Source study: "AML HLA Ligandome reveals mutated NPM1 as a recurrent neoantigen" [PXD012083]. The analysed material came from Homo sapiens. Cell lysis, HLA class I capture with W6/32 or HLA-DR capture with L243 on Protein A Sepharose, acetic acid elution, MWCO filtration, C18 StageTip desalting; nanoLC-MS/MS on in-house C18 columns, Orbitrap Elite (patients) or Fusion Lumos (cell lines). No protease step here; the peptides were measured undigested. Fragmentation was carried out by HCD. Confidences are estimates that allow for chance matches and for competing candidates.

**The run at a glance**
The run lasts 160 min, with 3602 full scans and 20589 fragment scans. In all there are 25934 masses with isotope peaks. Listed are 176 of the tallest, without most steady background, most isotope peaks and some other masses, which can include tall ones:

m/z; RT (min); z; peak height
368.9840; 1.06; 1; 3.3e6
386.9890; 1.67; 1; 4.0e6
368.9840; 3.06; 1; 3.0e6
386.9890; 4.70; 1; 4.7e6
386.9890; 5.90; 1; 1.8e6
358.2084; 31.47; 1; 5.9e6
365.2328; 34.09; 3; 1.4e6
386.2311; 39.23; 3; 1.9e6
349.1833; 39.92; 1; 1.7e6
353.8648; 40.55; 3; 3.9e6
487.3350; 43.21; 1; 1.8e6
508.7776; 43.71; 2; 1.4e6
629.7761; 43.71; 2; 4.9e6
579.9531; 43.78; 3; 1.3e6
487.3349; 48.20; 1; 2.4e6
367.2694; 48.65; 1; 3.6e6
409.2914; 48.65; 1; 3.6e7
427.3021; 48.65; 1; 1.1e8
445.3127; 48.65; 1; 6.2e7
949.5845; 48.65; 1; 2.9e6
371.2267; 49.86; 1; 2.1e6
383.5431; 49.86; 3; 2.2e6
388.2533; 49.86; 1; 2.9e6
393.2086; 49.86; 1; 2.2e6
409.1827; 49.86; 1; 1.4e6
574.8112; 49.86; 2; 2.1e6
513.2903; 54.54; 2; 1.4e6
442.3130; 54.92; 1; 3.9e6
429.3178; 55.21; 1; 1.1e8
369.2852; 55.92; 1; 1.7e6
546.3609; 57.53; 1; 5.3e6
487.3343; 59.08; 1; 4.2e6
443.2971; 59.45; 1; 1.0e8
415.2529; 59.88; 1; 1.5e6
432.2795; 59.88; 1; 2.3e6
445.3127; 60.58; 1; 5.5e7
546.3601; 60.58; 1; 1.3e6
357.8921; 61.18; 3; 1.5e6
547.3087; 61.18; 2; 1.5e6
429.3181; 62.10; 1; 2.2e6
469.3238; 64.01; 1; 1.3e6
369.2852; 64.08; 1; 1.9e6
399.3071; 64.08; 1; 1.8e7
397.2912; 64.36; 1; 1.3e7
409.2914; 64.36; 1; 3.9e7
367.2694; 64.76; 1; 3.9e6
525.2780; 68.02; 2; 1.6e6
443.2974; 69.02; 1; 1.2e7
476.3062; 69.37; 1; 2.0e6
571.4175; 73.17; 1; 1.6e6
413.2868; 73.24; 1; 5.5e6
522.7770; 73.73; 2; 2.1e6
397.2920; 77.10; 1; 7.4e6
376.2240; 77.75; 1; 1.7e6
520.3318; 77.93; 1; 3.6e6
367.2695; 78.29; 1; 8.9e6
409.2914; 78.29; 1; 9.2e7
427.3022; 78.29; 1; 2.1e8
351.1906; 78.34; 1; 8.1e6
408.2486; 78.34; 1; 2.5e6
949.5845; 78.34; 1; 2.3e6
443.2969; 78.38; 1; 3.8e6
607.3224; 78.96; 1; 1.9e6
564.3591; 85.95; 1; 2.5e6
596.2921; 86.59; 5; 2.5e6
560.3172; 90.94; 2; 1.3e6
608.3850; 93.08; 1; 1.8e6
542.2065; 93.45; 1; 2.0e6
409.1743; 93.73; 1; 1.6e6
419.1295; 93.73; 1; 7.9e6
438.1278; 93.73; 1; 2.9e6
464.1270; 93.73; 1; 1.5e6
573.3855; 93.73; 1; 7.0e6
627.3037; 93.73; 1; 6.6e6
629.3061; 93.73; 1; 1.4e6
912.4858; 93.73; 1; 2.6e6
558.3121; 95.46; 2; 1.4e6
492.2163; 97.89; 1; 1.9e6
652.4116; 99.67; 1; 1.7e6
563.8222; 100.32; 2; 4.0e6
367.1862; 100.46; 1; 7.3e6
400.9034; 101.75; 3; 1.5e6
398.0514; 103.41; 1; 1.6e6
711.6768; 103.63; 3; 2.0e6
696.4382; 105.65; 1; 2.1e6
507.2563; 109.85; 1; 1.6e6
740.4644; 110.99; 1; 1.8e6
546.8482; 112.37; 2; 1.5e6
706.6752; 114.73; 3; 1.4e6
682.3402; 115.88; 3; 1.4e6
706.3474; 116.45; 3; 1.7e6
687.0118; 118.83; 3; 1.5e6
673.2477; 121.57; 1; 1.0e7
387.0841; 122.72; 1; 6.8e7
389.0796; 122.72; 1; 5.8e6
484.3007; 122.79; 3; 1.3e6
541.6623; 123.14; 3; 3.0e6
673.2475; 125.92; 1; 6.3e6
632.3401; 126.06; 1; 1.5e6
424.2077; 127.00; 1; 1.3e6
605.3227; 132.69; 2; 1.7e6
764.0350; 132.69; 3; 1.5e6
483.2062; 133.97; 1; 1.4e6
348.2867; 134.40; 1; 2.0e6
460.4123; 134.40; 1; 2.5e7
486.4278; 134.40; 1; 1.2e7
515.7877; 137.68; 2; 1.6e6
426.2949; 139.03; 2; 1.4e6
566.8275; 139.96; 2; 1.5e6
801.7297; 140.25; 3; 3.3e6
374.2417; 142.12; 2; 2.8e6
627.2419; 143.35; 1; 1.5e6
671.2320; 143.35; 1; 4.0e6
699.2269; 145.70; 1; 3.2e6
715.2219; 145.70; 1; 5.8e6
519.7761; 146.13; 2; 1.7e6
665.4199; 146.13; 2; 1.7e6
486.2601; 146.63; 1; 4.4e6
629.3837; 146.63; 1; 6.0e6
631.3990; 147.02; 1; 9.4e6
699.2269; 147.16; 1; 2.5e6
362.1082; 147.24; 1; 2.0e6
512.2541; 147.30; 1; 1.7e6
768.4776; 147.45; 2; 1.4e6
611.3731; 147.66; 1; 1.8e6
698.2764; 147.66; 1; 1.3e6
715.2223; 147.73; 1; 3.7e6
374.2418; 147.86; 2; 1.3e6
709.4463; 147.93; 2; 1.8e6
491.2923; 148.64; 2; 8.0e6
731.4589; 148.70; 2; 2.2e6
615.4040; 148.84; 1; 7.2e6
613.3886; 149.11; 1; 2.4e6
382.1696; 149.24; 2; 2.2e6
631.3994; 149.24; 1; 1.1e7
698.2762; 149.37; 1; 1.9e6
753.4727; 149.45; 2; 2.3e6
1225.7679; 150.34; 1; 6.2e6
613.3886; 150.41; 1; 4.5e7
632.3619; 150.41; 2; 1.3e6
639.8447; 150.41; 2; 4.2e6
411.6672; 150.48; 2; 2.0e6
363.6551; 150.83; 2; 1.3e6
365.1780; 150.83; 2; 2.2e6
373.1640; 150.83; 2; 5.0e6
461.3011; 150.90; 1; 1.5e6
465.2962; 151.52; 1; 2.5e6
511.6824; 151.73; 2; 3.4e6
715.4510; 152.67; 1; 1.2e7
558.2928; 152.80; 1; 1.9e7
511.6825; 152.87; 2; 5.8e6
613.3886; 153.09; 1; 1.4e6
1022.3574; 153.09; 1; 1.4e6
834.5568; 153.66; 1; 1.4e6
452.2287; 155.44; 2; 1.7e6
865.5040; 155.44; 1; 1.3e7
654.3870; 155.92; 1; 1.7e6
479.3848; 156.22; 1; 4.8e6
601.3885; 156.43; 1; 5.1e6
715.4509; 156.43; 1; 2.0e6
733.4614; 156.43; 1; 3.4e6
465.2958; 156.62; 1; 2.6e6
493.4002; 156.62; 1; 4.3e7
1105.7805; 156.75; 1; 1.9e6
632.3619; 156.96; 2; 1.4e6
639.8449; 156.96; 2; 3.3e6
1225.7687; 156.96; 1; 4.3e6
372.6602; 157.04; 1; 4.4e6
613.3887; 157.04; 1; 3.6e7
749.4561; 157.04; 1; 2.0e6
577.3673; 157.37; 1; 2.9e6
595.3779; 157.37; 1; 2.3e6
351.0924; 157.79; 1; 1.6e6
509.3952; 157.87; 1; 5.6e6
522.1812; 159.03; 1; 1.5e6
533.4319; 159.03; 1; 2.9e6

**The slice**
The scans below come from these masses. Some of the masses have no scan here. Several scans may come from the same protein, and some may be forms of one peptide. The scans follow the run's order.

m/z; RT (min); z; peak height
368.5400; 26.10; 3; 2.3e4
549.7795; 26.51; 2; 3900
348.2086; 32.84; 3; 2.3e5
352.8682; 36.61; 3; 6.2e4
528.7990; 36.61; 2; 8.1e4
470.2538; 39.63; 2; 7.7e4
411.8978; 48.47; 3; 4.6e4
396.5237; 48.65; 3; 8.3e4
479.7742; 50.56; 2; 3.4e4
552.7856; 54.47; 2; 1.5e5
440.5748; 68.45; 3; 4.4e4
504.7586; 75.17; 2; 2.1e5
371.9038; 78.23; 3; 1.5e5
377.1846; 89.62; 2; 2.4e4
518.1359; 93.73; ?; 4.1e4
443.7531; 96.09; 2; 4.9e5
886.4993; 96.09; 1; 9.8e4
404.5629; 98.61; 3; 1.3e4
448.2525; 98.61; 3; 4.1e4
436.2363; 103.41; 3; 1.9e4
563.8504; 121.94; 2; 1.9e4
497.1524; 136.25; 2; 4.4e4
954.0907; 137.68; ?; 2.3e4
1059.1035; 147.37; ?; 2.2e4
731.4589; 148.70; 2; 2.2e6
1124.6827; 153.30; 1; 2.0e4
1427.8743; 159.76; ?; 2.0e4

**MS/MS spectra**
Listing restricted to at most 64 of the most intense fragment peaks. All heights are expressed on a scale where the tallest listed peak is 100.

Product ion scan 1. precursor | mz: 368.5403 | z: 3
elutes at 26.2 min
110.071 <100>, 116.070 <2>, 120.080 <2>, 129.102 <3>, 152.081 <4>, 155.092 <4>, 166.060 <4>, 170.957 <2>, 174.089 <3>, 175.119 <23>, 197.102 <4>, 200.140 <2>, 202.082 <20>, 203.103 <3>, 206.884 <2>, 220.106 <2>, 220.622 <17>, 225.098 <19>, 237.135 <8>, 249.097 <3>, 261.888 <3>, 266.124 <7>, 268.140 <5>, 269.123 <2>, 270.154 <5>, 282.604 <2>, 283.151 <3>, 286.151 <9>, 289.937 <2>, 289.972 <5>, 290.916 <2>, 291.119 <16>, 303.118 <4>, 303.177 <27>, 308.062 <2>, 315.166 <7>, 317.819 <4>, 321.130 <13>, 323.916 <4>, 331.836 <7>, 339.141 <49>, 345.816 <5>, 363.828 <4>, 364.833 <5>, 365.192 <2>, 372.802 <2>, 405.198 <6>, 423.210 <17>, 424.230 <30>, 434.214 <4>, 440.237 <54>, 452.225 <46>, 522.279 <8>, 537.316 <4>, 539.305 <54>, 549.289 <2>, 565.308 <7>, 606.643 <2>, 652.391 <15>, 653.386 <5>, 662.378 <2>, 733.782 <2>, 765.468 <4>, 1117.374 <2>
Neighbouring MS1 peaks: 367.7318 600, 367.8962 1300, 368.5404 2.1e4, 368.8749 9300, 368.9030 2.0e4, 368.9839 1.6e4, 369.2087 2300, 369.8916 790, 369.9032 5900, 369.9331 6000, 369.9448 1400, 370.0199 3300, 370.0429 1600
Best match: HSNLIVHQR
Certainty: 90%
Next best: none close
Assignments: 175.119 = y1 | 303.177 = y2 | 440.237 = y3 | 220.622 = y3 2+ | 539.305 = y4 | 270.154 = y4 2+ | 652.391 = y5 | 765.468 = y6 | 225.098 = b2 | 339.141 = b3 | 452.225 = b4 | 565.308 = b5 | 286.151 = y2-NH3 | 423.210 = y3-NH3 | 522.279 = y4-NH3 | 321.130 = b3-H2O | 434.214 = b4-H2O | 197.102 = a2 | 424.230 = a4 | 537.316 = a5 | 174.089 = internal SN-CO | 202.082 = internal SN | 237.135 = internal VH | 266.124 = internal HQ | 315.166 = internal SNL | 365.192 = internal VHQ | 110.071 = Imm-H

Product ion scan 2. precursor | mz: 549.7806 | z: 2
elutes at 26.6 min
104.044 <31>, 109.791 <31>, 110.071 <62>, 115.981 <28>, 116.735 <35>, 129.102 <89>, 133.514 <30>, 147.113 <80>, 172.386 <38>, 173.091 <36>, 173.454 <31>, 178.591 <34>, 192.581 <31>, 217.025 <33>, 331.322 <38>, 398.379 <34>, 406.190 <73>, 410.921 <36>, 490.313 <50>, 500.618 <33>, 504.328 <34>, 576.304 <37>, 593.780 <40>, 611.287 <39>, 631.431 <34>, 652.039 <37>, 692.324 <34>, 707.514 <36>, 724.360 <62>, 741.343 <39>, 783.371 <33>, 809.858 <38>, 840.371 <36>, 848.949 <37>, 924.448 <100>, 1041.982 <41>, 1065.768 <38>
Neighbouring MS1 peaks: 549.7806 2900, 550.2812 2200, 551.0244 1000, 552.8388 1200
Best match: no reliable match

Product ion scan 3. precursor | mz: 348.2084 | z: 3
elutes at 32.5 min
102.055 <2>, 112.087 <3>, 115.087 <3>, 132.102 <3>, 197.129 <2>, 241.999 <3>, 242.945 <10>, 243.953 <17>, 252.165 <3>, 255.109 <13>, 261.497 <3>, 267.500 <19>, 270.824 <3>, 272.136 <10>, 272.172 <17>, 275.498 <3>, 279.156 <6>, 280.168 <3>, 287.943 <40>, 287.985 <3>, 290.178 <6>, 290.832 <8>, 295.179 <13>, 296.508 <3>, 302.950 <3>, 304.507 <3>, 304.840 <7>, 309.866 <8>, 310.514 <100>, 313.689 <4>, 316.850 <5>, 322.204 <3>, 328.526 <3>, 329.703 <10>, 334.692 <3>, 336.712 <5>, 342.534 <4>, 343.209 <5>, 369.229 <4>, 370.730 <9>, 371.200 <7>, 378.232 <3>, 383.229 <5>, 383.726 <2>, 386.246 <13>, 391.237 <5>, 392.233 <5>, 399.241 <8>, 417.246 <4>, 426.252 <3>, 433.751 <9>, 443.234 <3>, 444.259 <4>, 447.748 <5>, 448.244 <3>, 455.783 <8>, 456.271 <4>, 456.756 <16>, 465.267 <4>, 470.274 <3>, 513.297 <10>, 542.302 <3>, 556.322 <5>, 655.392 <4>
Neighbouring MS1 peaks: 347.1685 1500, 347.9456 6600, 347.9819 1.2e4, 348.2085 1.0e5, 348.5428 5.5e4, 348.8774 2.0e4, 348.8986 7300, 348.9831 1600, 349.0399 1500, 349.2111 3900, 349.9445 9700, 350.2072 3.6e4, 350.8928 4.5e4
Best match: DRVVRREI
Certainty: 98%
Next best: none close
Assignments: 132.102 = y1 | 417.246 = y3 | 336.712 = y5 2+ | 386.246 = y6 2+ | 309.866 = y7 3+ | 272.136 = b2 | 371.200 = b3 | 470.274 = b4 | 313.689 = b5 2+ | 399.241 = y3-H2O | 556.322 = y4-NH3 | 655.392 = y5-NH3 | 455.783 = y7-NH3 2+ | 255.109 = b2-NH3 | 383.229 = b6-NH3 2+ | 447.748 = b7-NH3 2+ | 343.209 = a3 | 342.534 = precursor-NH3 3+ | 102.055 = Imm-E | 112.087 = Imm-R-NH3

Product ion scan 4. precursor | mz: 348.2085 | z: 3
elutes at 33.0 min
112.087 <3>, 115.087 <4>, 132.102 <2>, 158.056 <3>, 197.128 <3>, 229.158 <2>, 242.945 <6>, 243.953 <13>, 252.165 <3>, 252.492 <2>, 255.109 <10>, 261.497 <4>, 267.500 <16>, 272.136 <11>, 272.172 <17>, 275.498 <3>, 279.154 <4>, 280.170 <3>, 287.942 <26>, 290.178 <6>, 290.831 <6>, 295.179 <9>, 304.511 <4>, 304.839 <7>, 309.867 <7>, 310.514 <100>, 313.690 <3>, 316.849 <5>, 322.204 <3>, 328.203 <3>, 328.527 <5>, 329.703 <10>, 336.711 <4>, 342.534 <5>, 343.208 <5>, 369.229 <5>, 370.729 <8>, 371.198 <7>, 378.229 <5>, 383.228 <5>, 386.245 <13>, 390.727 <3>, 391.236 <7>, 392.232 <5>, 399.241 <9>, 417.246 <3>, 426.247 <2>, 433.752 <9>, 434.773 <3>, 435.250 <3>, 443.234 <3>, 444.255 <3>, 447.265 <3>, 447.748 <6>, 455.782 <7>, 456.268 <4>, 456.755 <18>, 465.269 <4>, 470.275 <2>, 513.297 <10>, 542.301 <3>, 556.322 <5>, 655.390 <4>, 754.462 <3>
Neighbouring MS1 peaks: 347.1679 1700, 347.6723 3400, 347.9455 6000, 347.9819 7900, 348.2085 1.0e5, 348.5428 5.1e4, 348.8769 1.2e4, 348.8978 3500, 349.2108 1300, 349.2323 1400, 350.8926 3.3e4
The same precursor as scan 3. Recurring here: scan 3's b2, b4, b5 2+, y1, y3, y5 2+, y6 2+ and y7 3+.
Best match: DRVVRREI
Certainty: 98%
Next best: none close
Assignments: 132.102 = y1 | 417.246 = y3 | 336.711 = y5 2+ | 386.245 = y6 2+ | 309.867 = y7 3+ | 272.136 = b2 | 470.275 = b4 | 313.690 = b5 2+ | 456.268 = b7 2+ | 556.322 = y4-NH3 | 655.390 = y5-NH3 | 754.462 = y6-NH3 | 455.782 = y7-NH3 2+ | 255.109 = b2-NH3 | 383.228 = b6-NH3 2+ | 447.748 = b7-NH3 2+ | 343.208 = a3 | 342.534 = precursor-NH3 3+ | 112.087 = Imm-R-NH3

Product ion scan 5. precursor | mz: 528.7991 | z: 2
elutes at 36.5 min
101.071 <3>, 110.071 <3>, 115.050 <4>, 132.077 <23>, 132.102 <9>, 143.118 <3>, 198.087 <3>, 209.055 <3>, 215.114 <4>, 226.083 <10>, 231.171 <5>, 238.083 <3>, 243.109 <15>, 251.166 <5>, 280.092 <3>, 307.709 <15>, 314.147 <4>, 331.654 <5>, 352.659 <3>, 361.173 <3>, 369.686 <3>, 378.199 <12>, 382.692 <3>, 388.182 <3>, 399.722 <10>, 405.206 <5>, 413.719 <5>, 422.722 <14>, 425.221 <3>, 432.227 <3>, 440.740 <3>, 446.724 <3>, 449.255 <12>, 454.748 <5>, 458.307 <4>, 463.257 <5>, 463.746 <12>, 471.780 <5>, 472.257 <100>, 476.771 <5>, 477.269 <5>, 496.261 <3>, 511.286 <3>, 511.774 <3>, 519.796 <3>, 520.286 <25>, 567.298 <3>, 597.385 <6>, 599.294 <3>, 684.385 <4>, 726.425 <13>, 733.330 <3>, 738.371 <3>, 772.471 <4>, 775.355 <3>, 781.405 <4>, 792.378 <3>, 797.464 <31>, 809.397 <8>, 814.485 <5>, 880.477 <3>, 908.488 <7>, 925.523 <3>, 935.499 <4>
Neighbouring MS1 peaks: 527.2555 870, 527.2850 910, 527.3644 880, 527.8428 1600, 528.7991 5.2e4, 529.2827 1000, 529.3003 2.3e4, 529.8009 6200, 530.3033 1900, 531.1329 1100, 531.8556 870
Best match: NQAERRAVL
Certainty: 99%
Next best: none close
Assignments: 132.102 = y1 | 231.171 = y2 | 458.307 = y4 | 307.709 = y5 2+ | 814.485 = y7 | 471.780 = y8 2+ | 243.109 = b2 | 314.147 = b3 | 599.294 = b5 | 378.199 = b6 2+ | 413.719 = b7 2+ | 463.257 = b8 2+ | 597.385 = y5-NH3 | 726.425 = y6-NH3 | 797.464 = y7-NH3 | 925.523 = y8-NH3 | 226.083 = b2-NH3 | 738.371 = b6-NH3 | 369.686 = b6-NH3 2+ | 809.397 = b7-NH3 | 405.206 = b7-NH3 2+ | 908.488 = b8-NH3 | 215.114 = a2 | 519.796 = precursor-H2O 2+ | 520.286 = precursor-NH3 2+ | 101.071 = Imm-Q

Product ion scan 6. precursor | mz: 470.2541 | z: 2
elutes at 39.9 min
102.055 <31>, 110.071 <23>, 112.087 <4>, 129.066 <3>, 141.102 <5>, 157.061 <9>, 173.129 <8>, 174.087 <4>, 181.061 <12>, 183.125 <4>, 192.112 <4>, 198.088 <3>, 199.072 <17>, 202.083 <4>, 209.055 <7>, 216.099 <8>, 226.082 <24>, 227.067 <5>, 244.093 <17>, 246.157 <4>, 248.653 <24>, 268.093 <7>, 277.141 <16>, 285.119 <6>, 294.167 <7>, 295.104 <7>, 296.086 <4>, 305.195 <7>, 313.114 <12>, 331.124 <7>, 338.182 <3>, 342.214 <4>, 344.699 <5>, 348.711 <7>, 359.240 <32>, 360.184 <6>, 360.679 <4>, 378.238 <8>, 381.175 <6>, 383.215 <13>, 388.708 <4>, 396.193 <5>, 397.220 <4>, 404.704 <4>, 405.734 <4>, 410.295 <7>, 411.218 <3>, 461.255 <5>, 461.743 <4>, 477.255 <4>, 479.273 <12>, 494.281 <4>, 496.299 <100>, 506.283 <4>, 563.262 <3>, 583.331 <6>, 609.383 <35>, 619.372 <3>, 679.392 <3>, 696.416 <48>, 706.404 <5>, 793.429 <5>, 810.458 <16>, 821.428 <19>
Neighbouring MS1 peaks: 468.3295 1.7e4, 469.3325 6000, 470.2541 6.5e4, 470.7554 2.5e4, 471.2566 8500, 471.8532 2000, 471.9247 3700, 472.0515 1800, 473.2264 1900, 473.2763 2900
Best match: ENSLHRAL
Certainty: 99%
Next best: none close
Assignments: 359.240 = y3 | 496.299 = y4 | 248.653 = y4 2+ | 609.383 = y5 | 305.195 = y5 2+ | 696.416 = y6 | 348.711 = y6 2+ | 810.458 = y7 | 405.734 = y7 2+ | 244.093 = b2 | 331.124 = b3 | 404.704 = b7 2+ | 342.214 = y3-NH3 | 479.273 = y4-NH3 | 679.392 = y6-NH3 | 793.429 = y7-NH3 | 397.220 = y7-NH3 2+ | 226.082 = b2-H2O | 227.067 = b2-NH3 | 313.114 = b3-H2O | 563.262 = b5-H2O | 360.184 = b6-H2O 2+ | 396.193 = b7-NH3 2+ | 102.055 = a1 | 216.099 = a2 | 461.743 = precursor-NH3 2+ | 174.087 = internal NS-CO | 202.083 = internal NS | 294.167 = internal HR | 338.182 = internal SLH | 494.281 = internal SLHR | 110.071 = Imm-H | 112.087 = Imm-R-NH3

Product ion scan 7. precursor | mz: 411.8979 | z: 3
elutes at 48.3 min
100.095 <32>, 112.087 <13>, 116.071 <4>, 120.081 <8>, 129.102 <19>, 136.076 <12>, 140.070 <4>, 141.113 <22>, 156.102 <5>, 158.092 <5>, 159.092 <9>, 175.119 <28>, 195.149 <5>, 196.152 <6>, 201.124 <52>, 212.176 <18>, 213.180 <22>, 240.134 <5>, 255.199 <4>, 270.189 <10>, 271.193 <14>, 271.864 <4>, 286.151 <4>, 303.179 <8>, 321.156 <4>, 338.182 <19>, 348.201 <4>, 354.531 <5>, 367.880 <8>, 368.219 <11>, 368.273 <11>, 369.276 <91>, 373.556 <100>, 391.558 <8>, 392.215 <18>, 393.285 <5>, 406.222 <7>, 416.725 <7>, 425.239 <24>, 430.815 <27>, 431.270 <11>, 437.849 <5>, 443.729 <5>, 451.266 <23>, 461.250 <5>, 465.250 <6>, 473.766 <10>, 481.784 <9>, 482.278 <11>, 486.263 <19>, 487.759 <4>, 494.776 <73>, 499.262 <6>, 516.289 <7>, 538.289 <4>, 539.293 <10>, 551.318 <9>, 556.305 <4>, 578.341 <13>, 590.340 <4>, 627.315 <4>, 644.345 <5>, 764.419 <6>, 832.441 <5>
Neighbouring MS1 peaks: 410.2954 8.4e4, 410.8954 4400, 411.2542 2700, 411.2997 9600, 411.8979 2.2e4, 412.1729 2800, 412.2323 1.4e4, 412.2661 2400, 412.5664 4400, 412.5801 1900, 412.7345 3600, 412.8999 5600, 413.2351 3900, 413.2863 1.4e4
Best match: DIRNQRIYR
Certainty: 99%
Next best: none close
Assignments: 175.119 = y1 | 338.182 = y2 | 451.266 = y3 | 368.219 = y5 2+ | 425.239 = y6 2+ | 373.556 = y8 3+ | 499.262 = b4 | 627.315 = b5 | 392.215 = b6 2+ | 158.092 = y1-NH3 | 321.156 = y2-NH3 | 590.340 = y4-NH3 | 832.441 = y6-NH3 | 416.725 = y6-NH3 2+ | 494.776 = y7-NH3 2+ | 551.318 = y8-NH3 2+ | 201.124 = a2 | 406.222 = precursor-NH3 3+ | 112.087 = Imm-R-NH3 | 136.076 = Imm-Y

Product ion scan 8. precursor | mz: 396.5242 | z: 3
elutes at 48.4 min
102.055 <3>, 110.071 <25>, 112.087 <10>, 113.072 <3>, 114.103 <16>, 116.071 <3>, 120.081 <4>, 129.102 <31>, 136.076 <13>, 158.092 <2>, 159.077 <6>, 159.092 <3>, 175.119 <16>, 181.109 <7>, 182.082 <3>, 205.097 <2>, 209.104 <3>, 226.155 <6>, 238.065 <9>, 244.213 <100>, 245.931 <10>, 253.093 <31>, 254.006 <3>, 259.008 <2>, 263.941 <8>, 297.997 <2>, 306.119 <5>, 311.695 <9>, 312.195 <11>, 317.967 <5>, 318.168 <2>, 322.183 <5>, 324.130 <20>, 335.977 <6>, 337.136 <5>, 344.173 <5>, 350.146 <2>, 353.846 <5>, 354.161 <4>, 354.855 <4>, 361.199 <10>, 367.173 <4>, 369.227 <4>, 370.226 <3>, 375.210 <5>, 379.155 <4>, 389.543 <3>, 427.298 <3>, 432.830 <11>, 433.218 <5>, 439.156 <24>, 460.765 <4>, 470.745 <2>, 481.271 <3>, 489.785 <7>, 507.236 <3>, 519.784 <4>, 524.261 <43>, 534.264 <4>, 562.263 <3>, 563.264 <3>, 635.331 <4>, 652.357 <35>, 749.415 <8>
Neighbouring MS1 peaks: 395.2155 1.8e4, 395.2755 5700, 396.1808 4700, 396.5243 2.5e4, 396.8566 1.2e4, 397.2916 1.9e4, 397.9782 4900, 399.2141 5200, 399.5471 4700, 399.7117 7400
Best match: DAHDPKYWR
Certainty: 98%
Next best: none close
Assignments: 175.119 = y1 | 361.199 = y2 | 524.261 = y3 | 652.357 = y4 | 749.415 = y5 | 375.210 = y5 2+ | 324.130 = b3 | 439.156 = b4 | 507.236 = b8 2+ | 158.092 = y1-NH3 | 344.173 = y2-NH3 | 635.331 = y4-NH3 | 318.168 = y4-NH3 2+ | 306.119 = b3-H2O | 159.077 = a2 | 350.146 = internal HDP | 110.071 = Imm-H | 112.087 = Imm-R-NH3 | 136.076 = Imm-Y | 159.092 = Imm-W

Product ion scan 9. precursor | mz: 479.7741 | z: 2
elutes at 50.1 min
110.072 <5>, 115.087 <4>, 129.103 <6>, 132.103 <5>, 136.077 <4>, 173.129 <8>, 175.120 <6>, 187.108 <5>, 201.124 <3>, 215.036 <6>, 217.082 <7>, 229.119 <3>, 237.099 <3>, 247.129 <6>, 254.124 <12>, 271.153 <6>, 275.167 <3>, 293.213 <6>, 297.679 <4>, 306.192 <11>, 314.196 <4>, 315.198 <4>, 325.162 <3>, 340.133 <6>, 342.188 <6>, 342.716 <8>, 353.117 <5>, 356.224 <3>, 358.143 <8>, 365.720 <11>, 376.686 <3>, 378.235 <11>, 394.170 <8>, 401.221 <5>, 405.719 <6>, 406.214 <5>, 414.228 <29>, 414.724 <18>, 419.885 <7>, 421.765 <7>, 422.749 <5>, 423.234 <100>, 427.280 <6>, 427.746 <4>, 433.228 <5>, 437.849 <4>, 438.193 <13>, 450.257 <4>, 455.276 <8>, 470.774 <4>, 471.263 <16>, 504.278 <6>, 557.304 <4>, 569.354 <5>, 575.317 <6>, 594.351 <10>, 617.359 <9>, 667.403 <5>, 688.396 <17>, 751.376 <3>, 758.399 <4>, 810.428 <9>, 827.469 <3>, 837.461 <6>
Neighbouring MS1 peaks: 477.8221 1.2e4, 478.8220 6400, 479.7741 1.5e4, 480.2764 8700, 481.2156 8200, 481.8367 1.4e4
Best match: NRALRTDL
Certainty: 99%
Next best: none close
Assignments: 132.103 = y1 | 247.129 = y2 | 504.278 = y4 | 617.359 = y5 | 688.396 = y6 | 422.749 = y7 2+ | 271.153 = b2 | 342.188 = b3 | 455.276 = b4 | 306.192 = b5 2+ | 414.228 = b7 2+ | 229.119 = y2-H2O | 827.469 = y7-NH3 | 254.124 = b2-NH3 | 325.162 = b3-NH3 | 594.351 = b5-NH3 | 297.679 = b5-NH3 2+ | 810.428 = b7-NH3 | 405.719 = b7-NH3 2+ | 314.196 = a3 | 427.280 = a4 | 470.774 = precursor-H2O 2+ | 471.263 = precursor-NH3 2+

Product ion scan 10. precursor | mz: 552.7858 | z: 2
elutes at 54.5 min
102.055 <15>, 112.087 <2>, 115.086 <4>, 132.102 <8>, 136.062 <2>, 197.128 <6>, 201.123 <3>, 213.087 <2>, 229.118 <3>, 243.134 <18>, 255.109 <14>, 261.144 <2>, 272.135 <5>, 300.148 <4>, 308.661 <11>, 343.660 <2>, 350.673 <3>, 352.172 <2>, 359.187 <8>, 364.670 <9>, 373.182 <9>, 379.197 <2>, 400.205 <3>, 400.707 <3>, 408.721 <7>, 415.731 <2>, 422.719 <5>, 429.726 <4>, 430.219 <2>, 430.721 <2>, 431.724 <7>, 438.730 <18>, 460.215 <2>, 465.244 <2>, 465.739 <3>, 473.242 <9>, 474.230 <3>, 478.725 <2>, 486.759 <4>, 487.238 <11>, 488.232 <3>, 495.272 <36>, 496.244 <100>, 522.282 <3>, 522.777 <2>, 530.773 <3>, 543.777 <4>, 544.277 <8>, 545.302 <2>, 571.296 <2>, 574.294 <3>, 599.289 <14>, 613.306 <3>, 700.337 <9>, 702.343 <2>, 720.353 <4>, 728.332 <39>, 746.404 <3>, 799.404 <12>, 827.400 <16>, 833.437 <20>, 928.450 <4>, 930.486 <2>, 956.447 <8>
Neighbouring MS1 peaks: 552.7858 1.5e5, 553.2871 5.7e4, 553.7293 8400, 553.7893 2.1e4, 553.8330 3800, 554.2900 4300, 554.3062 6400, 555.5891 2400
Best match: DRSTREVEL
Certainty: 99%
Next best: none close
Assignments: 132.102 = y1 | 261.144 = y2 | 746.404 = y6 | 833.437 = y7 | 495.272 = y8 2+ | 272.135 = b2 | 460.215 = b4 | 308.661 = b5 2+ | 373.182 = b6 2+ | 422.719 = b7 2+ | 487.238 = b8 2+ | 243.134 = y2-H2O | 486.759 = y8-NH3 2+ | 255.109 = b2-NH3 | 599.289 = b5-NH3 | 300.148 = b5-NH3 2+ | 728.332 = b6-NH3 | 364.670 = b6-NH3 2+ | 827.400 = b7-NH3 | 956.447 = b8-NH3 | 478.725 = b8-NH3 2+ | 543.777 = precursor-H2O 2+ | 544.277 = precursor-NH3 2+ | 201.123 = internal EV-CO | 229.118 = internal EV | 474.230 = internal STRE | 102.055 = Imm-E | 112.087 = Imm-R-NH3

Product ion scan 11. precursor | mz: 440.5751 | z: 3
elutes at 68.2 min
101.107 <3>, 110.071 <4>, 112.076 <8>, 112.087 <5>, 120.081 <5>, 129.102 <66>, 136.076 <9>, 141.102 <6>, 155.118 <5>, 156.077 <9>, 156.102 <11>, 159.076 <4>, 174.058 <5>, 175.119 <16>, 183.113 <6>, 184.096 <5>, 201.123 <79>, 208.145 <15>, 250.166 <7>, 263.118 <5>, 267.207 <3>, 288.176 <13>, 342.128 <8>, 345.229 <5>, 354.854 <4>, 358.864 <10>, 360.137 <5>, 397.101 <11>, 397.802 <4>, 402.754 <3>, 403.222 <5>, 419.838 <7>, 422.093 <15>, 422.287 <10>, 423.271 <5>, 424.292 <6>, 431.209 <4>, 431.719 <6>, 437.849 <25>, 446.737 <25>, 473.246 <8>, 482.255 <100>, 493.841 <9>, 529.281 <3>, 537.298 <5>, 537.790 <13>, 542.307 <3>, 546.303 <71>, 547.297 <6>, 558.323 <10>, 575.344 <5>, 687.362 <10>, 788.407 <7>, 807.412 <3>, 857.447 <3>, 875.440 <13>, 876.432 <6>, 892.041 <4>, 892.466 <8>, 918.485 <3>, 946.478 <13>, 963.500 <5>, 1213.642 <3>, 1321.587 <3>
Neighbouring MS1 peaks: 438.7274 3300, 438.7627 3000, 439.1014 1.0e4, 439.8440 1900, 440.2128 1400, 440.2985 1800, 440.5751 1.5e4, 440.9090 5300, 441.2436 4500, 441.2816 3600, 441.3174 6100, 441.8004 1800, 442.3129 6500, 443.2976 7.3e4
Best match: DIKASTEMRLR
Certainty: 99%
Next best: none close
Assignments: 175.119 = y1 | 575.344 = y4 | 288.176 = y4 2+ | 403.222 = y6 2+ | 892.466 = y7 | 446.737 = y7 2+ | 963.500 = y8 | 482.255 = y8 2+ | 546.303 = y9 2+ | 558.323 = y4-NH3 | 687.362 = y5-NH3 | 788.407 = y6-NH3 | 875.440 = y7-NH3 | 946.478 = y8-NH3 | 473.246 = y8-H2O 2+ | 537.298 = y9-H2O 2+ | 537.790 = y9-NH3 2+ | 201.123 = a2 | 159.076 = internal AS | 101.107 = Imm-K | 112.087 = Imm-R-NH3

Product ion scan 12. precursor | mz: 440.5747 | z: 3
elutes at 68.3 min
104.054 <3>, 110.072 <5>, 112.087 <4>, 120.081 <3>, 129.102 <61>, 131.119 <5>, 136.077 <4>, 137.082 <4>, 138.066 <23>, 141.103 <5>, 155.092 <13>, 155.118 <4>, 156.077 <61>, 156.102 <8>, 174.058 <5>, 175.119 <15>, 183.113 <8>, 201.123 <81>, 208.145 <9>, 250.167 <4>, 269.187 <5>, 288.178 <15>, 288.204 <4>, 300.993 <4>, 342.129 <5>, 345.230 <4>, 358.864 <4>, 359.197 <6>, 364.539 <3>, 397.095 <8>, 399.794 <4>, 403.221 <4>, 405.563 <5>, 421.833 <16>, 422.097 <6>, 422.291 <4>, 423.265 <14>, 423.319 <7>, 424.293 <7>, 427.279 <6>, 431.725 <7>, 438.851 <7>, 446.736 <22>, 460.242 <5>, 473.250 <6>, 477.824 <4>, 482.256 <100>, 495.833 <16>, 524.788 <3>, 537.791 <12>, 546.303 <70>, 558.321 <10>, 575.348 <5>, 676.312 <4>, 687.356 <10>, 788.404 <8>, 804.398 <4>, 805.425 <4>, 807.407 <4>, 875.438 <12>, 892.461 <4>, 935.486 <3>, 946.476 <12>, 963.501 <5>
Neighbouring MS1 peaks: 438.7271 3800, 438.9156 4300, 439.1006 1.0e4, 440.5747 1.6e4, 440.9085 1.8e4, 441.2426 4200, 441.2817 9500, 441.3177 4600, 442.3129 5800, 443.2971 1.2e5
The same precursor as scan 11 and at about the same time. The peaks in common include scan 11's y4, y4 2+, y6 2+, y7, y7 2+, y8, y8 2+ and y9 2+.
Best match: DIKASTEMRLR
Certainty: 99%
Next best: none close
Assignments: 175.119 = y1 | 288.204 = y2 | 575.348 = y4 | 288.178 = y4 2+ | 805.425 = y6 | 403.221 = y6 2+ | 892.461 = y7 | 446.736 = y7 2+ | 963.501 = y8 | 482.256 = y8 2+ | 546.303 = y9 2+ | 364.539 = y9 3+ | 427.279 = y3-NH3 | 558.321 = y4-NH3 | 687.356 = y5-NH3 | 788.404 = y6-NH3 | 875.438 = y7-NH3 | 946.476 = y8-NH3 | 473.250 = y8-H2O 2+ | 537.791 = y9-NH3 2+ | 201.123 = a2 | 104.054 = Imm-M | 112.087 = Imm-R-NH3

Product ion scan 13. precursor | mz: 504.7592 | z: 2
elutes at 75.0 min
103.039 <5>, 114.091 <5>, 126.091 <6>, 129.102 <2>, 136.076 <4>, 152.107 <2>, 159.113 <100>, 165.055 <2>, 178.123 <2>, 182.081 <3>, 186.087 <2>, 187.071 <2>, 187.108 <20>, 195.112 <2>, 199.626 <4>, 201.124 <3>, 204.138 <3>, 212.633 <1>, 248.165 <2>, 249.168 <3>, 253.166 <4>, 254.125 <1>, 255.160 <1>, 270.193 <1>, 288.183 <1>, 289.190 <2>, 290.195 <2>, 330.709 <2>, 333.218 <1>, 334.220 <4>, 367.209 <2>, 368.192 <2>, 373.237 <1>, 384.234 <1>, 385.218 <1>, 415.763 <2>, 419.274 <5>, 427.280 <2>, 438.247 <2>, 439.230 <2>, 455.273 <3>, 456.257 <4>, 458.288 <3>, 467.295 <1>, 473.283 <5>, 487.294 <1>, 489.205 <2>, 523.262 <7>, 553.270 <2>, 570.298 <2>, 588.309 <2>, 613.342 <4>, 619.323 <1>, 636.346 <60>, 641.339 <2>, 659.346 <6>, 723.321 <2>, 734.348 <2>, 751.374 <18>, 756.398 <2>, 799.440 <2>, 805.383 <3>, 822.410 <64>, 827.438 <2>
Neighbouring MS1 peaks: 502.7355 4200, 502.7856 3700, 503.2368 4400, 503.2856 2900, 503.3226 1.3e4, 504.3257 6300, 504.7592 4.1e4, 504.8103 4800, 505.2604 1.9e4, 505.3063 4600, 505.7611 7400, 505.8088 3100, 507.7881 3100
Best match: SVADIRNAY
Certainty: 99%
Next best: none close
Assignments: 182.081 = y1 | 523.262 = y4 | 636.346 = y5 | 751.374 = y6 | 822.410 = y7 | 187.108 = b2 | 756.398 = b7 | 827.438 = b8 | 619.323 = y5-NH3 | 734.348 = y6-NH3 | 805.383 = y7-NH3 | 159.113 = a2 | 799.440 = a8 | 186.087 = internal NA | 187.071 = internal AD | 270.193 = internal IR | 384.234 = internal IRN | 385.218 = internal DIR | 455.273 = internal IRNA | 456.257 = internal ADIR | 136.076 = Imm-Y

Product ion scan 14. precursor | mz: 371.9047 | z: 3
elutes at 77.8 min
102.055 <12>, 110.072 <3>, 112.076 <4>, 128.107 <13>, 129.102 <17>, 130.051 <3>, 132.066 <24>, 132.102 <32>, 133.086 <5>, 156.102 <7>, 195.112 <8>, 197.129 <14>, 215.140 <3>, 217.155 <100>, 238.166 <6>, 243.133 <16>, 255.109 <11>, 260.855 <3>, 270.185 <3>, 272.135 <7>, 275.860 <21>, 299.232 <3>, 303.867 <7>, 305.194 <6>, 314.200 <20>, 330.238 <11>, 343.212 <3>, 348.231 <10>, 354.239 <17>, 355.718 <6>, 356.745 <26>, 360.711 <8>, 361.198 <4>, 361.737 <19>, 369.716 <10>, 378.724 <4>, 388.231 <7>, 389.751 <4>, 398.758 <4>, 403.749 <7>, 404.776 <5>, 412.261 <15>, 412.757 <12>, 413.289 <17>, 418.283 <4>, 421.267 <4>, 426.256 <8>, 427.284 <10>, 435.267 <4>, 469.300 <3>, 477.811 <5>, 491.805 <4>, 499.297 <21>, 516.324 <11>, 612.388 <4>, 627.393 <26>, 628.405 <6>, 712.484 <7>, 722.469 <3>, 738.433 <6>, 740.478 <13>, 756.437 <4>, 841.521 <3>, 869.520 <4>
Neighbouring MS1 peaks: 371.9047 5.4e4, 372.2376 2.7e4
Best match: LTRQKELLL
Certainty: 99%
Next best: none close
Assignments: 132.102 = y1 | 215.140 = b2 | 499.297 = b4 | 627.393 = b5 | 314.200 = b5 2+ | 756.437 = b6 | 378.724 = b6 2+ | 869.520 = b7 | 435.267 = b7 2+ | 491.805 = b8 2+ | 469.300 = y4-H2O | 197.129 = b2-H2O | 305.194 = b5-H2O 2+ | 738.433 = b6-H2O | 369.716 = b6-H2O 2+ | 426.256 = b7-H2O 2+ | 841.521 = a7 | 102.055 = Imm-E

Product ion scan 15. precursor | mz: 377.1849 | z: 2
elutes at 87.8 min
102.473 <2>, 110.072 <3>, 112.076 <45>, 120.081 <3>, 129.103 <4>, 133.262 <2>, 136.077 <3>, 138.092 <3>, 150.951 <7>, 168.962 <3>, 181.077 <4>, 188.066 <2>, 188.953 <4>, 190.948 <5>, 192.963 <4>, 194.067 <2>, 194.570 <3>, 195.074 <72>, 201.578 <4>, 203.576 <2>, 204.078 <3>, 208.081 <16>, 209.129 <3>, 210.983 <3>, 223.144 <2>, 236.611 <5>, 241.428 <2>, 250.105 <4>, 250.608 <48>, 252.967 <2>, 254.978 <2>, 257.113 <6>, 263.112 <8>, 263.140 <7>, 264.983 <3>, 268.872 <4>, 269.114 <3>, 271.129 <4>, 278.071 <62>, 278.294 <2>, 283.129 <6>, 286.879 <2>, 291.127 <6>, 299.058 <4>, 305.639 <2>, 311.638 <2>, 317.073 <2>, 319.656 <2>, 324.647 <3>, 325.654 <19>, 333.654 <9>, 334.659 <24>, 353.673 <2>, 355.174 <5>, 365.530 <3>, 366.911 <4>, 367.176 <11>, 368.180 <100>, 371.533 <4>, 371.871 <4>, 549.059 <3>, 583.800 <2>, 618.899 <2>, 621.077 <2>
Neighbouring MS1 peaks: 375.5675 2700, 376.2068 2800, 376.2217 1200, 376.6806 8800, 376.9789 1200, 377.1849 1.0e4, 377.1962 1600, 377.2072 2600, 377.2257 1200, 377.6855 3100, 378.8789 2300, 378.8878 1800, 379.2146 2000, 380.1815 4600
Best match: unknown

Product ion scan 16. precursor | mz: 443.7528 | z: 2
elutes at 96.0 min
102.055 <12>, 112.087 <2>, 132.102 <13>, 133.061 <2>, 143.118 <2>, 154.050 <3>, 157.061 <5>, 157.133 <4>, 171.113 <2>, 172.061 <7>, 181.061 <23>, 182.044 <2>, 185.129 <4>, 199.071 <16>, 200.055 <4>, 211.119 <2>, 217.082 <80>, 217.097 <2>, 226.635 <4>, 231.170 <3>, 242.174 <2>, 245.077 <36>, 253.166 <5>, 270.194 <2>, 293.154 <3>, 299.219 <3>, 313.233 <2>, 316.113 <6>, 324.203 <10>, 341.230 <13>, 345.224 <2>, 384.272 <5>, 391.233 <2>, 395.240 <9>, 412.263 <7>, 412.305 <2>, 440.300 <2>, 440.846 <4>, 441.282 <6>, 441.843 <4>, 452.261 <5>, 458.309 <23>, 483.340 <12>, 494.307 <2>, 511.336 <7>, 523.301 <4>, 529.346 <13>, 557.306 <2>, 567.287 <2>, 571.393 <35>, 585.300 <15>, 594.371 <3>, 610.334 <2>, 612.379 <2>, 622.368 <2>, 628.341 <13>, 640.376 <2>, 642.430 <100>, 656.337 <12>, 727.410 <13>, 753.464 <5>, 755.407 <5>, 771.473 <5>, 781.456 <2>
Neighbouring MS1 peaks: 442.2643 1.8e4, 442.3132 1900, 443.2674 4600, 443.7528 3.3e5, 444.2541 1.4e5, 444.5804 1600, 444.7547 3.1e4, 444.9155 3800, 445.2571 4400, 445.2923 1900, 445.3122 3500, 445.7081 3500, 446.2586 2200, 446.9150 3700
Best match: DEAIRAVL
Certainty: 99%
Next best: none close
Assignments: 132.102 = y1 | 231.170 = y2 | 458.309 = y4 | 571.393 = y5 | 642.430 = y6 | 771.473 = y7 | 245.077 = b2 | 316.113 = b3 | 585.300 = b5 | 293.154 = b5 2+ | 656.337 = b6 | 755.407 = b7 | 440.300 = y4-H2O | 441.282 = y4-NH3 | 753.464 = y7-H2O | 567.287 = b5-H2O | 217.082 = a2 | 557.306 = a5 | 628.341 = a6 | 727.410 = a7 | 143.118 = internal AV-CO | 157.133 = internal AI-CO | 171.113 = internal AV | 185.129 = internal AI | 270.194 = internal IR | 341.230 = internal AIR | 102.055 = Imm-E | 112.087 = Imm-R-NH3

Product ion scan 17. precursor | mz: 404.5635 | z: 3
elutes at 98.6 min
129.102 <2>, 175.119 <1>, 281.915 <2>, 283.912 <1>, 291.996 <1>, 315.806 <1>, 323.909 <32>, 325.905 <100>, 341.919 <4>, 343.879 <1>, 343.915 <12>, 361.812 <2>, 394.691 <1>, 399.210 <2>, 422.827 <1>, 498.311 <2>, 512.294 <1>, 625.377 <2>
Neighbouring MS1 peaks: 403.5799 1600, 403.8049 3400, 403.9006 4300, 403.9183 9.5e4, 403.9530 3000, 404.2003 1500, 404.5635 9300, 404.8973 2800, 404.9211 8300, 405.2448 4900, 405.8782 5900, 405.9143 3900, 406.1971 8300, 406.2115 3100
Best match: DTLEKLISHR
Certainty: 90%
Next best: none close
Assignments: 175.119 = y1 | 399.210 = y3 | 512.294 = y4 | 625.377 = y5

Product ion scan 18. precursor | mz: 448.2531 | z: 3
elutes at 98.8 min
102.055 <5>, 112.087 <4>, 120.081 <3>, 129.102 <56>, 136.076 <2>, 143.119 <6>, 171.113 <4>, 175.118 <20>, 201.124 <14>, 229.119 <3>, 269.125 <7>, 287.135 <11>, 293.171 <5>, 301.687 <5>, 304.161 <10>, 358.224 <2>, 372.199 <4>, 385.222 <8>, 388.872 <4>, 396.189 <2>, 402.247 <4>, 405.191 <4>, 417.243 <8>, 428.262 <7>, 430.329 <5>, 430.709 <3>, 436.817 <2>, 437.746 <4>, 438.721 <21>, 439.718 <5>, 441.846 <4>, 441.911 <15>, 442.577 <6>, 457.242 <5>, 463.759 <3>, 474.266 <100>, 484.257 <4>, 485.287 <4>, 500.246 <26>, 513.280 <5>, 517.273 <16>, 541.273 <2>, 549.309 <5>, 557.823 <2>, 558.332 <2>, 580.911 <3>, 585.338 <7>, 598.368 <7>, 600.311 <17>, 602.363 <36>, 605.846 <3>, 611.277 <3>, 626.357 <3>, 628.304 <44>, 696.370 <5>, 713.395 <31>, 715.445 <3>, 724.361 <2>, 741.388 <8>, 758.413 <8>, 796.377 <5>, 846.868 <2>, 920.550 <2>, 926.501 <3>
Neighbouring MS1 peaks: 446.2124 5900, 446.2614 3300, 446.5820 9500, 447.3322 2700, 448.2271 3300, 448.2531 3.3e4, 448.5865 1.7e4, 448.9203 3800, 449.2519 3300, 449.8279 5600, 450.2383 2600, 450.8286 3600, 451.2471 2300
Best match: DLRDQLKGIER
Certainty: 99%
Next best: none close
Assignments: 175.118 = y1 | 304.161 = y2 | 417.243 = y3 | 474.266 = y4 | 602.363 = y5 | 301.687 = y5 2+ | 715.445 = y6 | 358.224 = y6 2+ | 557.823 = y9 2+ | 229.119 = b2 | 385.222 = b3 | 500.246 = b4 | 628.304 = b5 | 741.388 = b6 | 926.501 = b8 | 463.759 = b8 2+ | 287.135 = y2-NH3 | 457.242 = y4-NH3 | 585.338 = y5-NH3 | 293.171 = y5-NH3 2+ | 549.309 = y9-NH3 2+ | 605.846 = y10-NH3 2+ | 611.277 = b5-NH3 | 724.361 = b6-NH3 | 201.124 = a2 | 600.311 = a5 | 713.395 = a6 | 442.577 = precursor-NH3 3+ | 143.119 = internal GI-CO | 171.113 = internal GI | 513.280 = internal LRDQ | 102.055 = Imm-E | 112.087 = Imm-R-NH3

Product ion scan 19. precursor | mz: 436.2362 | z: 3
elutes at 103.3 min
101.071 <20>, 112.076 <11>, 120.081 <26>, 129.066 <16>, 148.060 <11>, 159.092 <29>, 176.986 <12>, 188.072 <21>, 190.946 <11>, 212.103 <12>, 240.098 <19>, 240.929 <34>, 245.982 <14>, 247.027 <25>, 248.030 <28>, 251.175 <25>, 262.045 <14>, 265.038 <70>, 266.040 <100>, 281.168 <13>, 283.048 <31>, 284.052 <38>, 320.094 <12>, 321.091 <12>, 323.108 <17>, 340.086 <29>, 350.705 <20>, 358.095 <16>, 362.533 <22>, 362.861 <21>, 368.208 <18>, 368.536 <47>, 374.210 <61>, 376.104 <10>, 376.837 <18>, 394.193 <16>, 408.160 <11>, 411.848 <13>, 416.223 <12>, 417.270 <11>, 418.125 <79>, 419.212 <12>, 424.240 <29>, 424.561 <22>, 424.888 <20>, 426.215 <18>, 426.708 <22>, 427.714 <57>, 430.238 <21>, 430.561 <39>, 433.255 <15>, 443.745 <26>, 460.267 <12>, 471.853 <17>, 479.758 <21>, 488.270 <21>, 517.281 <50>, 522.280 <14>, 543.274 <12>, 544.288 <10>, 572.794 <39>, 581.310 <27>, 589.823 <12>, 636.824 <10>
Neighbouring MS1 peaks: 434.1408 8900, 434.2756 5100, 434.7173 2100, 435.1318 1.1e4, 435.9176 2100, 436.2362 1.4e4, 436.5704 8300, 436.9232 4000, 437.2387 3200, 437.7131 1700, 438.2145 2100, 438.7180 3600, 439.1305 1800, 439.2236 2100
Best match: QQFRMRVRW
Certainty: 75%
Next best: none close
Assignments: 460.267 = y3 | 374.210 = y5 2+ | 589.823 = y8 2+ | 443.745 = y6-NH3 2+ | 517.281 = y7-NH3 2+ | 581.310 = y8-NH3 2+ | 240.098 = b2-NH3 | 543.274 = b4-NH3 | 101.071 = a1 | 430.238 = precursor-H2O 3+ | 430.561 = precursor-NH3 3+ | 120.081 = Imm-F | 159.092 = Imm-W

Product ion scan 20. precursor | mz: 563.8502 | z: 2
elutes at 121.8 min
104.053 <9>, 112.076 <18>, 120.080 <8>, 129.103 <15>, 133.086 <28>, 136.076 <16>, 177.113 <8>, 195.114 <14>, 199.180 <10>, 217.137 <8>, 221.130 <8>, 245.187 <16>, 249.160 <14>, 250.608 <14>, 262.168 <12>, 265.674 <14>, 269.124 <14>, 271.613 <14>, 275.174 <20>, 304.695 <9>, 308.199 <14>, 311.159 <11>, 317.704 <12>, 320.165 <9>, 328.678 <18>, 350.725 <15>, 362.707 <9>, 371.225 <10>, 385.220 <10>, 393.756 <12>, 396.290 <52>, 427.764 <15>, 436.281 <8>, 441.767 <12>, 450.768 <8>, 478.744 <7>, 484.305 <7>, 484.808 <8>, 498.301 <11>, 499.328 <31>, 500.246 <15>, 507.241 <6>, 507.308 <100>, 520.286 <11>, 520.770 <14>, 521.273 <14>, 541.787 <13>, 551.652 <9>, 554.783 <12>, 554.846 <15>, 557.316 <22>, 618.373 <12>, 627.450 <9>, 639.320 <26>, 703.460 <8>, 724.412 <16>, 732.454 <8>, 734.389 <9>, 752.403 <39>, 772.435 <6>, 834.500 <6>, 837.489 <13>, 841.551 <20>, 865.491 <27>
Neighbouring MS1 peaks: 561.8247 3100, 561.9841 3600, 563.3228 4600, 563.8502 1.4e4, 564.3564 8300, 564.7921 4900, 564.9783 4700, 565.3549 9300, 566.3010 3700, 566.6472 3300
Best match: ERVDRIILL
Certainty: 99%
Next best: none close
Assignments: 245.187 = y2 | 627.450 = y5 | 841.551 = y7 | 499.328 = y8 2+ | 385.220 = b3 | 500.246 = b4 | 328.678 = b5 2+ | 441.767 = b7 2+ | 498.301 = b8 2+ | 269.124 = b2-NH3 | 639.320 = b5-NH3 | 320.165 = b5-NH3 2+ | 752.403 = b6-NH3 | 865.491 = b7-NH3 | 554.846 = precursor-H2O 2+

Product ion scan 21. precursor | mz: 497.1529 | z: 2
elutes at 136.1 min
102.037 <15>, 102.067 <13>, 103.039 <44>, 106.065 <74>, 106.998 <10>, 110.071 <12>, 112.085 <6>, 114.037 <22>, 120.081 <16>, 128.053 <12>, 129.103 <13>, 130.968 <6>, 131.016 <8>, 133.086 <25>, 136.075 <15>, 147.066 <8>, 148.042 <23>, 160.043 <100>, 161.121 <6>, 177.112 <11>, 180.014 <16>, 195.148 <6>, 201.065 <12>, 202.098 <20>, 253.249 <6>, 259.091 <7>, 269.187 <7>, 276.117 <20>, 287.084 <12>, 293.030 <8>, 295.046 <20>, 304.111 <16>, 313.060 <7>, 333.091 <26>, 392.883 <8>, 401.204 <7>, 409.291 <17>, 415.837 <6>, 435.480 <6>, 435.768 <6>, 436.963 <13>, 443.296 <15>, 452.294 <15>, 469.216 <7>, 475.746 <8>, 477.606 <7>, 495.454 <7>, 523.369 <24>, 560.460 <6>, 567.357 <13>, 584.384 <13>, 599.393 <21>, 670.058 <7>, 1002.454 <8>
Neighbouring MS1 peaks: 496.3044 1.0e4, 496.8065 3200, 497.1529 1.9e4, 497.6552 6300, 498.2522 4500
Best match: unknown

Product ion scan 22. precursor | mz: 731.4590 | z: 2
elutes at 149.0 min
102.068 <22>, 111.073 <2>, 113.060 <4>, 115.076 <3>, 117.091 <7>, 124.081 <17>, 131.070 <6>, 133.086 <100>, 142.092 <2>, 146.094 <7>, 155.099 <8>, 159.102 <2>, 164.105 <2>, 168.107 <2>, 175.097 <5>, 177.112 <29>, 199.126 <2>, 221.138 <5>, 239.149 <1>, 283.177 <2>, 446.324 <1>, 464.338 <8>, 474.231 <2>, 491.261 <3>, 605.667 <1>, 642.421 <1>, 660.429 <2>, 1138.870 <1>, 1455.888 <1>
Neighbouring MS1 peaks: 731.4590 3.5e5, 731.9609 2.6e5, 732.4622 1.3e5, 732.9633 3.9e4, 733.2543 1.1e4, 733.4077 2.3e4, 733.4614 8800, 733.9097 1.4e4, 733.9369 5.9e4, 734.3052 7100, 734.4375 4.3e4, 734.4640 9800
Best match: unassigned

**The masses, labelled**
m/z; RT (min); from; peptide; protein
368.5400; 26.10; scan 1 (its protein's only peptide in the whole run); HSNLIVHQR; ZNF134 (rests on one peptide)
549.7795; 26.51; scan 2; no label; -
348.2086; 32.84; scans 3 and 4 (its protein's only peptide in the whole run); DRVVRREI; MSH6 (rests on one peptide)
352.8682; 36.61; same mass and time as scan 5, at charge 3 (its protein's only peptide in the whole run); NQAERRAVL; HYOU1 (rests on one peptide)
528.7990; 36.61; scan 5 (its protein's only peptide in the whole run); NQAERRAVL; HYOU1 (rests on one peptide)
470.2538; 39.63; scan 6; ENSLHRAL; SMU1
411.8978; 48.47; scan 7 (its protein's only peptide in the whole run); DIRNQRIYR; IQGAP2 (rests on one peptide)
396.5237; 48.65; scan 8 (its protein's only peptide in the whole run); DAHDPKYWR; KMT2B (rests on one peptide)
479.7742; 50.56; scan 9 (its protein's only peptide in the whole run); NRALRTDL; SMPD4 (rests on one peptide)
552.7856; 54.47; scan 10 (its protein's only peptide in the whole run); DRSTREVEL; CBY1 (rests on one peptide)
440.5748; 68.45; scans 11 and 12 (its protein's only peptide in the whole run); DIKASTEMRLR; THUMPD1 (rests on one peptide)
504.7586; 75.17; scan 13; SVADIRNAY; WDFY4
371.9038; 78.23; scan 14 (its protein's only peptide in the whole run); LTRQKELLL; ODF2 (rests on one peptide)
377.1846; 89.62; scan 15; no label; -
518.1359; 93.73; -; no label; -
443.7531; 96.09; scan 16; DEAIRAVL; RAC2 (or a close relative)
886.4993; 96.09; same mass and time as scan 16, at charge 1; DEAIRAVL; RAC2 (or a close relative)
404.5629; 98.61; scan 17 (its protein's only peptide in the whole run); DTLEKLISHR; MAP4K2 (rests on one peptide)
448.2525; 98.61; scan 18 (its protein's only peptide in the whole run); DLRDQLKGIER; TDG (rests on one peptide)
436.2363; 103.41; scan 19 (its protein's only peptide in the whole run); QQFRMRVRW (uncertain); FYTTD1, if the peptide is right (rests on one peptide)
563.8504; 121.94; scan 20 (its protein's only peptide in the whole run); ERVDRIILL; EHD1 (or a close relative) (rests on one peptide)
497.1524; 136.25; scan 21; no label; -
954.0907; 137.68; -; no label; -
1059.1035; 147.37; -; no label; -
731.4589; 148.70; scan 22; probably an ethoxylated polymer, one of a series 44.026 Da apart in neutral mass; -
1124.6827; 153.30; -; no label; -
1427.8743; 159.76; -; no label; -